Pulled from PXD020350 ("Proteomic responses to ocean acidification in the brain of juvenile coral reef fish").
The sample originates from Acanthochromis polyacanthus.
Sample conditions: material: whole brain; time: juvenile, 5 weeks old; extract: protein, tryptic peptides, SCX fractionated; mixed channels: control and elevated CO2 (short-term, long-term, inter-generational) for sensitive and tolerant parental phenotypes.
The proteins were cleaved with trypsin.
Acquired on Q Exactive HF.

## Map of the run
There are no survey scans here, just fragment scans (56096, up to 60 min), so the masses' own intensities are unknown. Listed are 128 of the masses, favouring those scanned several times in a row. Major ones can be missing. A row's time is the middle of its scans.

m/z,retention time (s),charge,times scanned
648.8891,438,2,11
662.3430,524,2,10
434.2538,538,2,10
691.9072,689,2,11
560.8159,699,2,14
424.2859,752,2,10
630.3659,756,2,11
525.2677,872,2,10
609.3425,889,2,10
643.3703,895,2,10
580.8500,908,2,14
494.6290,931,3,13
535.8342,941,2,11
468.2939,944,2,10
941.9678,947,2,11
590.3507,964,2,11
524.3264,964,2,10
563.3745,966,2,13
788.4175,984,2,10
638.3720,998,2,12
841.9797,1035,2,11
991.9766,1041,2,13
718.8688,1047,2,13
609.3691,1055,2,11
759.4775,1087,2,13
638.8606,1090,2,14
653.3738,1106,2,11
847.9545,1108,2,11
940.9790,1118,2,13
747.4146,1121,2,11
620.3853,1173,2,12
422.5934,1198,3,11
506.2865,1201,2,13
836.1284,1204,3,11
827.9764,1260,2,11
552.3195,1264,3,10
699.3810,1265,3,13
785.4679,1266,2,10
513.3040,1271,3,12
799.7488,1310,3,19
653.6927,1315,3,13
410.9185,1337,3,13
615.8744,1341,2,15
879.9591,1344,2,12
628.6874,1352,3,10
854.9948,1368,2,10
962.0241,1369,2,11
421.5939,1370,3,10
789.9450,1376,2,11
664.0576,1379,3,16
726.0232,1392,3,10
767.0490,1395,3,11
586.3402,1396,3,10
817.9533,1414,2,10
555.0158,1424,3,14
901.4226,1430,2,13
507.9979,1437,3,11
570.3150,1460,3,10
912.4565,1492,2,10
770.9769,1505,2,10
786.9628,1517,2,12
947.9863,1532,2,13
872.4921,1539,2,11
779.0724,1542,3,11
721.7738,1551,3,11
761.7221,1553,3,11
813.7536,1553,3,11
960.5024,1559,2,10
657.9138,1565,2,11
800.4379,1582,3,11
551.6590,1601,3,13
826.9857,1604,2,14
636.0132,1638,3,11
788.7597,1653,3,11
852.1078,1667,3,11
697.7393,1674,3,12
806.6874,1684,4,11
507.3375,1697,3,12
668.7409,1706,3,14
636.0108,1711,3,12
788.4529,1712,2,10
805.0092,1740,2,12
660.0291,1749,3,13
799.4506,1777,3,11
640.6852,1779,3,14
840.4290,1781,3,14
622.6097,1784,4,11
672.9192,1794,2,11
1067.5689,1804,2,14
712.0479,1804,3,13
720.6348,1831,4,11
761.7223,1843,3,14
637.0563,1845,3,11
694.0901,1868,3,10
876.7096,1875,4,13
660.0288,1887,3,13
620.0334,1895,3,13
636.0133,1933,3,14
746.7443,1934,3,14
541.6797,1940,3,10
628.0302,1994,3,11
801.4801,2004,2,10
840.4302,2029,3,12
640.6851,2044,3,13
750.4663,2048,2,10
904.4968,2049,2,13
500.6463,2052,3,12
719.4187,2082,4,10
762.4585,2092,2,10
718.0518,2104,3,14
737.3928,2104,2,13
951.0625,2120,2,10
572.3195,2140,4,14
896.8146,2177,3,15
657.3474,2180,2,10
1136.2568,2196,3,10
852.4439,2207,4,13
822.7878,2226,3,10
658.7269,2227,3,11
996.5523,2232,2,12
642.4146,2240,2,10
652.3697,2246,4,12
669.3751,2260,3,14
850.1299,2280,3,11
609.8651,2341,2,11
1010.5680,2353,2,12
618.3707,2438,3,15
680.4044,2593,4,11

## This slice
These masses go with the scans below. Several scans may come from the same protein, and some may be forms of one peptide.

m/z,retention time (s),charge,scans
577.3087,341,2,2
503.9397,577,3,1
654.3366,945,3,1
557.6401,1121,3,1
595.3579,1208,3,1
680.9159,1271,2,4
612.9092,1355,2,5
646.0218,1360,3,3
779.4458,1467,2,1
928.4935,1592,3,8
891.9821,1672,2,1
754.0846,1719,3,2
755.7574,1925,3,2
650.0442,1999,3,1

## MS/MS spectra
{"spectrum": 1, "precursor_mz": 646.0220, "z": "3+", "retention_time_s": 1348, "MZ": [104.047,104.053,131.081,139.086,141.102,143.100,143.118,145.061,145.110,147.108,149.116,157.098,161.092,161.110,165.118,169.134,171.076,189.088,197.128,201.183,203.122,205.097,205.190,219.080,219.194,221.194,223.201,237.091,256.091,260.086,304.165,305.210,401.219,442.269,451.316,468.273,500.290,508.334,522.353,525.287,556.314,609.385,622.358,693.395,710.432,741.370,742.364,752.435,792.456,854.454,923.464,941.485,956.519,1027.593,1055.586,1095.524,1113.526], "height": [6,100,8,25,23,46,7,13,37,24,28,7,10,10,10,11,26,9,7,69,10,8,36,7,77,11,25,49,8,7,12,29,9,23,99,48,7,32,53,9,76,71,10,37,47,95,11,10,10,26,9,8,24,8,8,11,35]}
Possible peptides: none found

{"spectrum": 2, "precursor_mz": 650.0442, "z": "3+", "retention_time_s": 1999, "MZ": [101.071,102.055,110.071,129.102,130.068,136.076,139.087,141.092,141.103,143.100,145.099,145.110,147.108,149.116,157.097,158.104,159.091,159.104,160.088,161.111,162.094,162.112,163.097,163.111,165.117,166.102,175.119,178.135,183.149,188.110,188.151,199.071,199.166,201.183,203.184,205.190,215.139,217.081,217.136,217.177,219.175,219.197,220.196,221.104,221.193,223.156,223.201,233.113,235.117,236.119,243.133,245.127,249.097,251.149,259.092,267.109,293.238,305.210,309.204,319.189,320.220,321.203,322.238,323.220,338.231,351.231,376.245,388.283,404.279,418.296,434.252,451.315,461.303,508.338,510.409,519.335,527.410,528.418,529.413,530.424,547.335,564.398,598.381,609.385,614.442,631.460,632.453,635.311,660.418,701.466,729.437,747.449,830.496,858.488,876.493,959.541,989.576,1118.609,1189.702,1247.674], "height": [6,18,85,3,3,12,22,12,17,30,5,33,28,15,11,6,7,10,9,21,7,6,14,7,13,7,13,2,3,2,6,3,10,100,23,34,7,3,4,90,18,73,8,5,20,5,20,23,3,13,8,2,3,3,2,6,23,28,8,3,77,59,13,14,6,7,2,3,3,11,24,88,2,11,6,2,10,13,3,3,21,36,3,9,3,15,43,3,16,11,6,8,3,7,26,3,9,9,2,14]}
Possible peptides:
1) (+304.21)-ELLSEIEEHLK(+304.21) (99%)
Peak assignments:
451.315 → y1
110.071 → immonium H
564.398 → y2
305.210 → intact tag
876.493 → b5
434.252 → b1
547.335 → b2
102.055 → immonium E
660.418 → b3
989.576 → b6
1118.609 → b7
747.449 → b4
858.488 → b5-H2O
351.231 → y3^2
729.437 → b4-H2O
959.541 → y5
830.496 → y4
519.335 → a2

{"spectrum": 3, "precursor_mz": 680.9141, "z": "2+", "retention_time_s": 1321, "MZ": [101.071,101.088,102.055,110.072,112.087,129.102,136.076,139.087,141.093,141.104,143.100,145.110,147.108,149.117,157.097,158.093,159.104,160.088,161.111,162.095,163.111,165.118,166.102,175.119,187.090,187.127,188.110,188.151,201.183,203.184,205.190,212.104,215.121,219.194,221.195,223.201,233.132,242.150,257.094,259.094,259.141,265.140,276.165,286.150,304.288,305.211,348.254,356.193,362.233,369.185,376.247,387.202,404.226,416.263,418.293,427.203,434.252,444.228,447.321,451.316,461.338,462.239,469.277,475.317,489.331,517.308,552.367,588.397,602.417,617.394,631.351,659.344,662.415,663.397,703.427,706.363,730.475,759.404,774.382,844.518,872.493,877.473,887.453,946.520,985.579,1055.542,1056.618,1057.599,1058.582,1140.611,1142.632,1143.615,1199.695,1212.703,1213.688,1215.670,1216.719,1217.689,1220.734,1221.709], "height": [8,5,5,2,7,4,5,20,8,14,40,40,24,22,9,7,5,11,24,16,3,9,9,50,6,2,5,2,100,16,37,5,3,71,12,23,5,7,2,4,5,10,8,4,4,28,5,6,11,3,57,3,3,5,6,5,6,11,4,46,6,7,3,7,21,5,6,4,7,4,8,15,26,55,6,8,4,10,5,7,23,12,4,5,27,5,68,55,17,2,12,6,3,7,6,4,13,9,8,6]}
Possible peptides:
1) (+304.21)-AILQNIQTR (99%)
Peak assignments:
376.247 → b1
175.119 → y1
305.211 → intact tag
985.579 → y8
872.493 → y7
489.331 → b2
759.404 → y6
101.071 → immonium Q
631.351 → y5
276.165 → y2
844.518 → b5
112.087 → immonium R-NH3
602.417 → b3
158.093 → y1-NH3
461.338 → a2
259.141 → y2-NH3
348.254 → a1
517.308 → y4
730.475 → b4
387.202 → y3-NH3
404.226 → y3

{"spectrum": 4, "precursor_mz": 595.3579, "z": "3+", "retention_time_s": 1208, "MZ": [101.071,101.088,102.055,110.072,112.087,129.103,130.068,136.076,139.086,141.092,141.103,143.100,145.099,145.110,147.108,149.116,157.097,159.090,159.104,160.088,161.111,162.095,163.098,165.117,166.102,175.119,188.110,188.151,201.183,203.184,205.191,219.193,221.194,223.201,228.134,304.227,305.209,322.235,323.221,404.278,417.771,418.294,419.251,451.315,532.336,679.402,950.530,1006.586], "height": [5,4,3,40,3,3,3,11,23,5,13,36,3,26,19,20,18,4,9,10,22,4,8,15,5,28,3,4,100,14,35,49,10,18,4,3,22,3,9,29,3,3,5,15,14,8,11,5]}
Possible peptides:
1) (+304.21)-VQFVGDINK(+304.21)R (90%)
Peak assignments:
404.278 → b1
175.119 → y1
305.209 → intact tag
532.336 → b2
950.530 → b6
679.402 → b3
1006.586 → y6
101.071 → immonium Q
112.087 → immonium R-NH3
417.771 → y4^2

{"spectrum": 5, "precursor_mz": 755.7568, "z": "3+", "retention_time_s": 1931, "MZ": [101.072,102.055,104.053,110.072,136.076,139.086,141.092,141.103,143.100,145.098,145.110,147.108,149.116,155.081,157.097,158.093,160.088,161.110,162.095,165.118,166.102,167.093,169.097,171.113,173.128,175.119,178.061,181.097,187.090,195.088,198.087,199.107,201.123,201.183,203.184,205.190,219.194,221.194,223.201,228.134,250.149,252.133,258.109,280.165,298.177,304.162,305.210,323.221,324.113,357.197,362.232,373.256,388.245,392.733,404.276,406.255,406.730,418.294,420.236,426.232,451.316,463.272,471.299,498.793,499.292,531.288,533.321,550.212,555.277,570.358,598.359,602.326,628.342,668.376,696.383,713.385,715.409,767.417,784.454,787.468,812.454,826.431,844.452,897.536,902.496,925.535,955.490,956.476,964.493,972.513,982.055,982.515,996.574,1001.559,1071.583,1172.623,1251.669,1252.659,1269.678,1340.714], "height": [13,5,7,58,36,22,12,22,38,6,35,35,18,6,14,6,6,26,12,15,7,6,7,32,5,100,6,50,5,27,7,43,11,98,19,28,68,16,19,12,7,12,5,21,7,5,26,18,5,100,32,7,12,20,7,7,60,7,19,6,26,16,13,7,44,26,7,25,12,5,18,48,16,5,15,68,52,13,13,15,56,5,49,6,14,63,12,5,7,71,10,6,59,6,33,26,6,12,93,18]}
Possible peptides:
1) (+304.21)-GHVDVLAPTVQELANLER (99%)
Peak assignments:
357.197 → b4^2
175.119 → y1
1269.678 → y11
972.513 → y8
713.385 → b4
925.535 → b6
406.730 → b5^2
996.574 → b7
110.072 → immonium H
812.454 → b5
715.409 → y6
181.097 → int PT-H2O
844.452 → y7
602.326 → y5
499.292 → b2
199.107 → int PT
1071.583 → y9
362.232 → b1
171.113 → int PT-CO
531.288 → y4
1172.623 → y10
305.210 → intact tag
141.103 → int AP-CO
280.165 → int PTV-H2O
1340.714 → y12
598.359 → b3
463.272 → b6^2
471.299 → a2
767.417 → b12-NH3^2
101.072 → immonium Q
955.490 → y8-NH3
1252.659 → y11-NH3
228.134 → int VQ
555.277 → int PTVQE
201.123 → int TV
498.793 → b7^2
298.177 → int PTV
250.149 → b2^2
169.097 → int AP
426.232 → int PTVQ
158.093 → y1-NH3
1251.669 → y11-H2O
304.162 → y2
258.109 → int QE
102.055 → immonium E
826.431 → y7-H2O
570.358 → a3
173.128 → int TV-CO

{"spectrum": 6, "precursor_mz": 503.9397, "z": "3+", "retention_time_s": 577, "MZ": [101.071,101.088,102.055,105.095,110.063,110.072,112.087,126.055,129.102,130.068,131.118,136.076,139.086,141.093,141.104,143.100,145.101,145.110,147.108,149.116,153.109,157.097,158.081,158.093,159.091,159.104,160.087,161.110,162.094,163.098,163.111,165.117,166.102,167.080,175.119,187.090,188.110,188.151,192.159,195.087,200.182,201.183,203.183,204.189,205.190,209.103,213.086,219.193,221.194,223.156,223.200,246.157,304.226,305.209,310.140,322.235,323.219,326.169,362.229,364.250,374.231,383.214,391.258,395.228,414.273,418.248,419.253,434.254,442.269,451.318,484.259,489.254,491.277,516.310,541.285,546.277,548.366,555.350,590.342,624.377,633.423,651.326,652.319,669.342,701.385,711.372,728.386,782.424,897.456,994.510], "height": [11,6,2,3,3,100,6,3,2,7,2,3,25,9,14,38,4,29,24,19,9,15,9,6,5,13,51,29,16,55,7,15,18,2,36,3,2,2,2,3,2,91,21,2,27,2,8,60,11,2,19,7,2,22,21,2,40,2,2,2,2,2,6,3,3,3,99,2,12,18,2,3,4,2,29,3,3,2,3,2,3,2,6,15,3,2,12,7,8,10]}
Possible peptides:
1) (+304.21)-NPPDIQGTHAR (99%)
Peak assignments:
110.072 → immonium H
419.253 → b1
175.119 → y1
541.285 → y5
305.209 → intact tag
310.140 → int PPD
669.342 → y6
728.386 → b4
101.071 → immonium Q
994.510 → y9
897.456 → y8
246.157 → y2
782.424 → y7
652.319 → y6-NH3
158.093 → y1-NH3
391.258 → a1
112.087 → immonium R-NH3
546.277 → y10^2
326.169 → y6-H2O^2
484.259 → y4
651.326 → y6-H2O
383.214 → y3
516.310 → b2
711.372 → b4-NH3

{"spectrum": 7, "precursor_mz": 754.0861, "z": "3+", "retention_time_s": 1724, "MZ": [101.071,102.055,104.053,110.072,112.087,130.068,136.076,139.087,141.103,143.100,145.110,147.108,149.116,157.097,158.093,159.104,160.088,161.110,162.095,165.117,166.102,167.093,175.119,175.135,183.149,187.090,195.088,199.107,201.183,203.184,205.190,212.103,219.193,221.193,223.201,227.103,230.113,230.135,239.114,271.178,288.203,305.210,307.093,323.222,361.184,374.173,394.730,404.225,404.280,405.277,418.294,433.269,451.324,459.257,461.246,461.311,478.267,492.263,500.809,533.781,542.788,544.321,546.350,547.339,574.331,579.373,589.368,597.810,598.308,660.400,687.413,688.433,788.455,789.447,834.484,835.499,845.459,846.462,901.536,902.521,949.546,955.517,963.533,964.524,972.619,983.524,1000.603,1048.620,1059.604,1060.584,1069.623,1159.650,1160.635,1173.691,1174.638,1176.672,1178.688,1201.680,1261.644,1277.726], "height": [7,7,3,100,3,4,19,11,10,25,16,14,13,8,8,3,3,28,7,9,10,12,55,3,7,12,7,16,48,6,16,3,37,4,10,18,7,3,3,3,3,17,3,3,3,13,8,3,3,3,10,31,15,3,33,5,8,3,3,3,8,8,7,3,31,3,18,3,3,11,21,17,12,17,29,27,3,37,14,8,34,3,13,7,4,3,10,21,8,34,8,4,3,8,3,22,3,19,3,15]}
Possible peptides:
1) (+304.21)-QLNEGHTQVNFVSTLLR (99%)
Peak assignments:
110.072 → immonium H
175.119 → y1
846.462 → b5
949.546 → y8
433.269 → b1
835.499 → y7
1176.672 → y10
1048.620 → y9
589.368 → y5
688.433 → y6
305.210 → intact tag
789.447 → b4
1277.726 → y11
660.400 → b3
158.093 → y1-NH3
542.788 → b7^2
102.055 → immonium E
546.350 → b2
101.071 → immonium Q
1159.650 → y10-NH3
983.524 → b6
533.781 → b7-H2O^2
492.263 → b6^2
598.308 → b8-NH3^2
112.087 → immonium R-NH3
288.203 → y2
405.277 → a1
271.178 → y2-NH3
597.810 → b8-H2O^2

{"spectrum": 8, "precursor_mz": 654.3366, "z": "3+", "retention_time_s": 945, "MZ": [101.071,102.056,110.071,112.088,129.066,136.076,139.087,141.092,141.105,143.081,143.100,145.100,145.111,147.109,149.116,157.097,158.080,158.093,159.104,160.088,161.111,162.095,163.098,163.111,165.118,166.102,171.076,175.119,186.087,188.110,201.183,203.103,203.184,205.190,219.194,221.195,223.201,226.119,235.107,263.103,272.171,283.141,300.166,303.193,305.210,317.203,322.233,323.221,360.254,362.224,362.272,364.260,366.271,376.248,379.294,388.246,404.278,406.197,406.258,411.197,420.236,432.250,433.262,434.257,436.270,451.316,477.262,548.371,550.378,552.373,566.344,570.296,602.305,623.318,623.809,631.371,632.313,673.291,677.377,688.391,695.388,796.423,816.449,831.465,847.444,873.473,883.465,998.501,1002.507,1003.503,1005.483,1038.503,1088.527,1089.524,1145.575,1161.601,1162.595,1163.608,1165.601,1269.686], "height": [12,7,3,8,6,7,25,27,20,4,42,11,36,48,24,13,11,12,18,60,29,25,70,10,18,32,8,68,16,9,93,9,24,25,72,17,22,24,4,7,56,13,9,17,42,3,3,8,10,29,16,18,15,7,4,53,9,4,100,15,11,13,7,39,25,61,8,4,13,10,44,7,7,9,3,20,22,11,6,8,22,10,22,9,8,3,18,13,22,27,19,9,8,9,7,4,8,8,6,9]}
Possible peptides:
1) (+304.21)-TPQGQFDSTEDK(+304.21) (99%)
Peak assignments:
406.258 → b1
451.316 → y1
566.344 → y2
305.210 → intact tag
695.388 → y3
816.449 → b5
631.371 → b3
883.465 → y5
998.501 → y6
101.071 → immonium Q
796.423 → y4
688.391 → b4
102.056 → immonium E
1145.575 → y7
677.377 → y3-H2O

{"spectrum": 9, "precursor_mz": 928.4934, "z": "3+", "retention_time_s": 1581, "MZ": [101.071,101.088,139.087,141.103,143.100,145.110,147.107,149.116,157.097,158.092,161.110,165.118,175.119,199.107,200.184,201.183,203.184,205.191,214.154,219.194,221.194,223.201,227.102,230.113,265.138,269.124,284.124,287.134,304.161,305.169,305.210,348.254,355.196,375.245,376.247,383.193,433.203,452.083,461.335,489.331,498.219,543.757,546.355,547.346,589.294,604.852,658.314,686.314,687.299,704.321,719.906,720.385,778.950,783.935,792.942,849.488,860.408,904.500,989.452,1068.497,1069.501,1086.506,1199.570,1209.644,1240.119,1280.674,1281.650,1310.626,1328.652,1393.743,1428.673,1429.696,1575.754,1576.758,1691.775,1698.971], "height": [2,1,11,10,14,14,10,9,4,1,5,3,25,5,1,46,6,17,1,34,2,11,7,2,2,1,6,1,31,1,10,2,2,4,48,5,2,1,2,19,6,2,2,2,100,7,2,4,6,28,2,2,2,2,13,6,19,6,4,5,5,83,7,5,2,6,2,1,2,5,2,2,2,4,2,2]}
Possible peptides: not identified

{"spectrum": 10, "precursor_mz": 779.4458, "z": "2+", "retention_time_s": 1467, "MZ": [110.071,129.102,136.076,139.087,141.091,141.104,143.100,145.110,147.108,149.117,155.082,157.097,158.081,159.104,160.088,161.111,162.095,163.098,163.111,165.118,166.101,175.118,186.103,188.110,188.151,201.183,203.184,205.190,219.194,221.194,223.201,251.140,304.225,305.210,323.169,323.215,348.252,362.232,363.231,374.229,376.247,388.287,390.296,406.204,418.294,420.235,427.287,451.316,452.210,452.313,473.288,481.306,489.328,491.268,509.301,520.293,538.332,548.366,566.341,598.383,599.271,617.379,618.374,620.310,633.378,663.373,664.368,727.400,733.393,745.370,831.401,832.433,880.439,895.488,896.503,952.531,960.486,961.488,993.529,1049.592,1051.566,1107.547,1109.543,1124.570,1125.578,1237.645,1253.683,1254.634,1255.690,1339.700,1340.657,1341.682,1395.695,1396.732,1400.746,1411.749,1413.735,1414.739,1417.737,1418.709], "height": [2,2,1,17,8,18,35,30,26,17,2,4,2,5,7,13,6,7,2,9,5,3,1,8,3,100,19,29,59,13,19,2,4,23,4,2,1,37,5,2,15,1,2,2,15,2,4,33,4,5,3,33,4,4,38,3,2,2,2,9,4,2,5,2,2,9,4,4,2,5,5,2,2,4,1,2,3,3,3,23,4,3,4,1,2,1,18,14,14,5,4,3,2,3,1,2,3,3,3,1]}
Possible peptides:
1) (+304.21)-GFPGPAEFK(+304.21) (75%)
Peak assignments:
509.301 → b2
362.232 → b1
481.306 → a2
451.316 → y1
305.210 → intact tag
1049.592 → y7
598.383 → y2
663.373 → b4
452.210 → int PGPAE
323.169 → int PGPA
952.531 → y6

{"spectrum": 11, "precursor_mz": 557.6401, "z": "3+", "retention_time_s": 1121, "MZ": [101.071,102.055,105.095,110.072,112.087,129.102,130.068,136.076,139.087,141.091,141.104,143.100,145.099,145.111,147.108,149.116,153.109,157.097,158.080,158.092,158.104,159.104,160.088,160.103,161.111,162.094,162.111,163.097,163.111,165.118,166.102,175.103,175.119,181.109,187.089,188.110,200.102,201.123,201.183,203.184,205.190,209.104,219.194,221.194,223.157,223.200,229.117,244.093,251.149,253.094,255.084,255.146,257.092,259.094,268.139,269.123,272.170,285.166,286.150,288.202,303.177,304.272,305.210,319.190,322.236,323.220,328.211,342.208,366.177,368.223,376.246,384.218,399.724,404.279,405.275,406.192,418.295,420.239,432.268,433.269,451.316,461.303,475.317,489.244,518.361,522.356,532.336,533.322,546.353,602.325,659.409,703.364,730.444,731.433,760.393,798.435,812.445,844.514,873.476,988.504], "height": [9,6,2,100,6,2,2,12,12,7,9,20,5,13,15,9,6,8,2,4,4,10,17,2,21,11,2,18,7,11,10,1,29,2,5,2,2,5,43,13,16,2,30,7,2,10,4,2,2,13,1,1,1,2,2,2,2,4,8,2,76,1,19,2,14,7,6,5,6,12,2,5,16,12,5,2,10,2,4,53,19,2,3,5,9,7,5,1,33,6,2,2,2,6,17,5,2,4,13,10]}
Possible peptides:
1) (+304.21)-QLHDIGTLADQR (99%)
Peak assignments:
110.072 → immonium H
303.177 → y2
433.269 → b1
546.353 → b2
175.119 → y1
305.210 → intact tag
760.393 → y7
399.724 → b4^2
873.476 → y8
253.094 → int HD
988.504 → y9
101.071 → immonium Q
518.361 → a2
286.150 → y2-NH3
112.087 → immonium R-NH3
602.325 → y5
366.177 → int LHD
201.123 → int DI-CO
405.275 → a1
489.244 → y4
342.208 → b3^2
798.435 → b4
158.092 → y1-NH3
285.166 → y2-H2O
229.117 → int DI
251.149 → int LH
703.364 → y6
223.157 → int LH-CO
244.093 → int DQ

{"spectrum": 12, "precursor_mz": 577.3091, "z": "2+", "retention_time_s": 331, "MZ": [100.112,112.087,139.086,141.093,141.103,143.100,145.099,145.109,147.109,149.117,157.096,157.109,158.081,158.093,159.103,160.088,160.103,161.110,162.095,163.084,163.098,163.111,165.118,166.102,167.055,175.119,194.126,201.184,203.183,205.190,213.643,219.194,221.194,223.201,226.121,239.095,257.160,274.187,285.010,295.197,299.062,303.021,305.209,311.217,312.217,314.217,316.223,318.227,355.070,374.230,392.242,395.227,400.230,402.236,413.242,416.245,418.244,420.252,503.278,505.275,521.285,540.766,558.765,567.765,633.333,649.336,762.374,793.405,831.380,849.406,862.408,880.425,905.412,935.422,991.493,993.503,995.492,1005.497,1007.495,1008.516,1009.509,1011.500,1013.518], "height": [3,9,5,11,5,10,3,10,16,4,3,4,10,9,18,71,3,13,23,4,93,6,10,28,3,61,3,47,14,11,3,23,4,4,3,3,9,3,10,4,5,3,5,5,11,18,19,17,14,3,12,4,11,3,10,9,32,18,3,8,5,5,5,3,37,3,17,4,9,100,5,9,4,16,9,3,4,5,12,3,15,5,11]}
Possible peptides:
1) (+304.21)-SEGASGSVR (99%)
Peak assignments:
175.119 → y1
633.333 → y7
418.244 → y4
762.374 → y8
392.242 → b1
400.230 → y4-H2O
158.093 → y1-NH3
257.160 → y2-NH3
112.087 → immonium R-NH3
880.425 → b7
505.275 → y5
521.285 → b2
862.408 → b7-H2O
793.405 → b6
157.109 → y1-H2O
503.278 → b2-H2O
649.336 → b4
274.187 → y2

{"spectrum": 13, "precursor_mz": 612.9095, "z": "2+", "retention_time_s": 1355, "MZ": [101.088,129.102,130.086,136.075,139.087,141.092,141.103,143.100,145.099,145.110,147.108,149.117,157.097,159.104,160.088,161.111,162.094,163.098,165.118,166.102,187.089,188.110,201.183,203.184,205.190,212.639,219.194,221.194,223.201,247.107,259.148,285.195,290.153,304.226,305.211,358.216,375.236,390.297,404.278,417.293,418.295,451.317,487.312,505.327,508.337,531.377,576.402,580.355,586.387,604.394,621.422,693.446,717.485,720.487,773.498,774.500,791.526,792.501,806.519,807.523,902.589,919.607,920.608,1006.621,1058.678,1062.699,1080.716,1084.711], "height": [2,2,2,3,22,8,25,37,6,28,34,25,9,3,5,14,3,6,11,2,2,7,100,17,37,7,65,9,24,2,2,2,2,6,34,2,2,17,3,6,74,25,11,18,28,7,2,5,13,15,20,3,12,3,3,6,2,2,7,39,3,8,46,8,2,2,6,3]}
Possible peptides: unknown

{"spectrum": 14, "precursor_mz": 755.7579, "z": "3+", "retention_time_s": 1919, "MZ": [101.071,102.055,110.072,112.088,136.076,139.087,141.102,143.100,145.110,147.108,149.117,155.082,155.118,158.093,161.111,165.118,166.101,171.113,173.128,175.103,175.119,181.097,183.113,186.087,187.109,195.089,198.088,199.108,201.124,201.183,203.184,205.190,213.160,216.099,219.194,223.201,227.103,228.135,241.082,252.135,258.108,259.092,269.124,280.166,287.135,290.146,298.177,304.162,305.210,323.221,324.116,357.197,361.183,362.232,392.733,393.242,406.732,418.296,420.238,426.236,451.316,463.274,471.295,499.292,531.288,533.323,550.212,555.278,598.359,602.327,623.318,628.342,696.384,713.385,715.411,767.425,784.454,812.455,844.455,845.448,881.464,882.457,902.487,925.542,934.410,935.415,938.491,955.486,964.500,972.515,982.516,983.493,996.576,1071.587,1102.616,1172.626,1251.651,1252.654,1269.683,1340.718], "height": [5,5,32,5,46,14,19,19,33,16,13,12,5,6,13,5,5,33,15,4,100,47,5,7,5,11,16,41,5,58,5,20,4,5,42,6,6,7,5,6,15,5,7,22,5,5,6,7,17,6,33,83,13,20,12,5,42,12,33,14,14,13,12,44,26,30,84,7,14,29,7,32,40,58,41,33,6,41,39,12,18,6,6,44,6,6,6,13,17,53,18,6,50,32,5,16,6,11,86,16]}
The same precursor as scan 5 and at about the same time. Recurring here: scan 5's y5, y6, y7, y8, y9, y10, y11 and y12.
Possible peptides:
1) (+304.21)-GHVDVLAPTVQELANLER (99%)
Peak assignments:
175.119 → y1
1269.683 → y11
357.197 → b4^2
713.385 → b4
972.515 → y8
996.576 → b7
181.097 → int PT-H2O
499.292 → b2
925.542 → b6
406.732 → b5^2
715.411 → y6
812.455 → b5
199.108 → int PT
844.455 → y7
171.113 → int PT-CO
767.425 → b12-NH3^2
1071.587 → y9
110.072 → immonium H
602.327 → y5
531.288 → y4
280.166 → int PTV-H2O
362.232 → b1
305.210 → intact tag
1340.718 → y12
1172.626 → y10
173.128 → int TV-CO
258.108 → int QE
426.236 → int PTVQ
598.359 → b3
955.486 → y8-NH3
463.274 → b6^2
471.295 → a2
1252.654 → y11-NH3
228.135 → int VQ
304.162 → y2
555.278 → int PTVQE
186.087 → int AN
298.177 → int PTV
158.093 → y1-NH3
1251.651 → y11-H2O
102.055 → immonium E
183.113 → int TV-H2O
101.071 → immonium Q
201.124 → int TV
287.135 → y2-NH3
112.088 → immonium R-NH3
213.160 → int VL

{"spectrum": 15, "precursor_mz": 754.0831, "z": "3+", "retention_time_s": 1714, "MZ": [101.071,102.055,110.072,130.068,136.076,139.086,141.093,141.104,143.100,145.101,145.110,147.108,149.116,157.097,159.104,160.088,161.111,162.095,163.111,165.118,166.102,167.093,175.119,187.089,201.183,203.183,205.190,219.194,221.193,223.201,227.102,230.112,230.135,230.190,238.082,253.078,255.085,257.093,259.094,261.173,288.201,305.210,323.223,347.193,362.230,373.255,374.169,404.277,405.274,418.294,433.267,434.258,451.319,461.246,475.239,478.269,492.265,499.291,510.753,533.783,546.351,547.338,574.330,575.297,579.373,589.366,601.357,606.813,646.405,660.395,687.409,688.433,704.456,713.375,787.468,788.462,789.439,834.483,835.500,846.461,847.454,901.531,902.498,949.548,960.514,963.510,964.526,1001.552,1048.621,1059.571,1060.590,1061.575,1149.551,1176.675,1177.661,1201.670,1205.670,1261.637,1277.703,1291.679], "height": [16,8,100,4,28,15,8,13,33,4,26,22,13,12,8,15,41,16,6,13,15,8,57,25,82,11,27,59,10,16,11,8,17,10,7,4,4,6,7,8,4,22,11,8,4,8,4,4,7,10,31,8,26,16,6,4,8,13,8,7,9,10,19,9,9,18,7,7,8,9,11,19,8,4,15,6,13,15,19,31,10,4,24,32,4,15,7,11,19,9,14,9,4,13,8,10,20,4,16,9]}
Same precursor as scan 7 and at about the same time. Recurring here: that scan's y2, y5, y6, y7, y8, y9, y10 and y11.
Possible peptides:
1) (+304.21)-QLNEGHTQVNFVSTLLR (99%)
Peak assignments:
110.072 → immonium H
175.119 → y1
949.548 → y8
846.461 → b5
433.267 → b1
305.210 → intact tag
1048.621 → y9
835.500 → y7
688.433 → y6
589.366 → y5
101.071 → immonium Q
1277.703 → y11
789.439 → b4
1176.675 → y10
660.395 → b3
546.351 → b2
492.265 → b6^2
102.055 → immonium E
533.783 → b7-H2O^2
606.813 → b8^2
405.274 → a1
288.201 → y2
713.375 → b10^2
Probably co-isolated: (+304.21)-GHYTEGAELVDSVLDVVR (3+), giving y3 373.255, b2 499.291, y7 787.468, y8 902.498, b8 1149.551

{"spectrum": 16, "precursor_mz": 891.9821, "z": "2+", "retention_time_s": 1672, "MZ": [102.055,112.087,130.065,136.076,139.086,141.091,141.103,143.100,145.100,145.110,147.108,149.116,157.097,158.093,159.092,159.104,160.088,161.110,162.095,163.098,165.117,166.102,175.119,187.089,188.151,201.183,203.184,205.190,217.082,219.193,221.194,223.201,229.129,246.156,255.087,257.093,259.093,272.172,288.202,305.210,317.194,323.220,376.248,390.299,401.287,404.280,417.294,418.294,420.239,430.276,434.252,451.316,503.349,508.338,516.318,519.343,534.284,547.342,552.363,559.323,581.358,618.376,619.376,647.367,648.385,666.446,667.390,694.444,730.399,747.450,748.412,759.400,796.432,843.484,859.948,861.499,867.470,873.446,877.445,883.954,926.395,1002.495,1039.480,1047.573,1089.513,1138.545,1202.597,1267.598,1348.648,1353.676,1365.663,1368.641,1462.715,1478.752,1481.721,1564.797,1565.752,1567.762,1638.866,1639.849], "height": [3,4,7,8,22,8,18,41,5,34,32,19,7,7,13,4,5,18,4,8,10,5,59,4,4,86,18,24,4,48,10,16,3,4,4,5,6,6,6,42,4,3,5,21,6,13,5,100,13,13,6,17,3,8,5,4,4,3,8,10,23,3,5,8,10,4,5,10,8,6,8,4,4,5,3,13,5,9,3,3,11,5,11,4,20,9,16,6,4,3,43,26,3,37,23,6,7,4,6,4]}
Possible peptides:
1) (+304.21)-IYLSENAEELAAR (99%)
Peak assignments:
418.294 → b1
175.119 → y1
1365.663 → y12
305.210 → intact tag
581.358 → b2
390.299 → a1
1089.513 → y10
1202.597 → y11
430.276 → y4
694.444 → b3
559.323 → y5
873.446 → y8
136.076 → immonium Y
158.093 → y1-NH3
1002.495 → y9
112.087 → immonium R-NH3
246.156 → y2
759.400 → y7
317.194 → y3
1348.648 → y12-NH3
666.446 → a3
1353.676 → b9
102.055 → immonium E
229.129 → y2-NH3

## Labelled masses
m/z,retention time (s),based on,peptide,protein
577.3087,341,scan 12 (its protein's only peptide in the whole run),(+304.21)-SEGASGSVR,Caskin-1-like (A0A3Q1FTD8) (rests on one peptide)
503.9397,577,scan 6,(+304.21)-NPPDIQGTHAR,Myelin protein zero-like 1 like (A0A3Q1F1A6)
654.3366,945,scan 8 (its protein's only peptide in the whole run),(+304.21)-TPQGQFDSTEDK(+304.21),"Succinate dehydrogenase assembly factor 4, mitochondrial (A0A3Q1G7R5) (rests on one peptide)"
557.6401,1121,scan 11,(+304.21)-QLHDIGTLADQR,Importin 7 (A0A3Q1F407)
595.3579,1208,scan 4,(+304.21)-VQFVGDINK(+304.21)R,Myelin protein zero-like 1 like (A0A3Q1F1A6)
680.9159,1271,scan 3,(+304.21)-AILQNIQTR,Importin 7 (A0A3Q1F407)
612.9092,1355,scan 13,unassigned,-
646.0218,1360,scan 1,unassigned,-
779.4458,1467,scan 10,(+304.21)-GFPGPAEFK(+304.21) (uncertain),"Myelin protein zero-like 1 like (A0A3Q1F1A6), if the peptide is right"
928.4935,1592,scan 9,unassigned,-
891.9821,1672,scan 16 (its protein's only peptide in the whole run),(+304.21)-IYLSENAEELAAR,DCC-interacting protein 13-alpha (A0A3Q1F661) (rests on one peptide)
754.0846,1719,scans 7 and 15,(+304.21)-QLNEGHTQVNFVSTLLR,Importin 7 (A0A3Q1F407)
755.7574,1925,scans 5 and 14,(+304.21)-GHVDVLAPTVQELANLER,ATP-dependent RNA helicase (A0A3Q1EEL6)
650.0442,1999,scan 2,(+304.21)-ELLSEIEEHLK(+304.21),ATP-dependent RNA helicase (A0A3Q1EEL6)

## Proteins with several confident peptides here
- Scans 2, 5 and 14: 2 peptides of ATP-dependent RNA helicase (A0A3Q1EEL6). These scans cover residues 657-667 and 703-720 of its 740 residues.
- Scans 3, 7, 11 and 15: 3 peptides of Importin 7 (A0A3Q1F407). These scans cover residues 25-41, 965-973 and 992-1003 of its 1039 residues.
- Scans 4 and 6: 2 peptides of Myelin protein zero-like 1 like (A0A3Q1F1A6). These scans cover residues 105-114 and 137-147 of its 279 residues. Scan 10 may belong here too.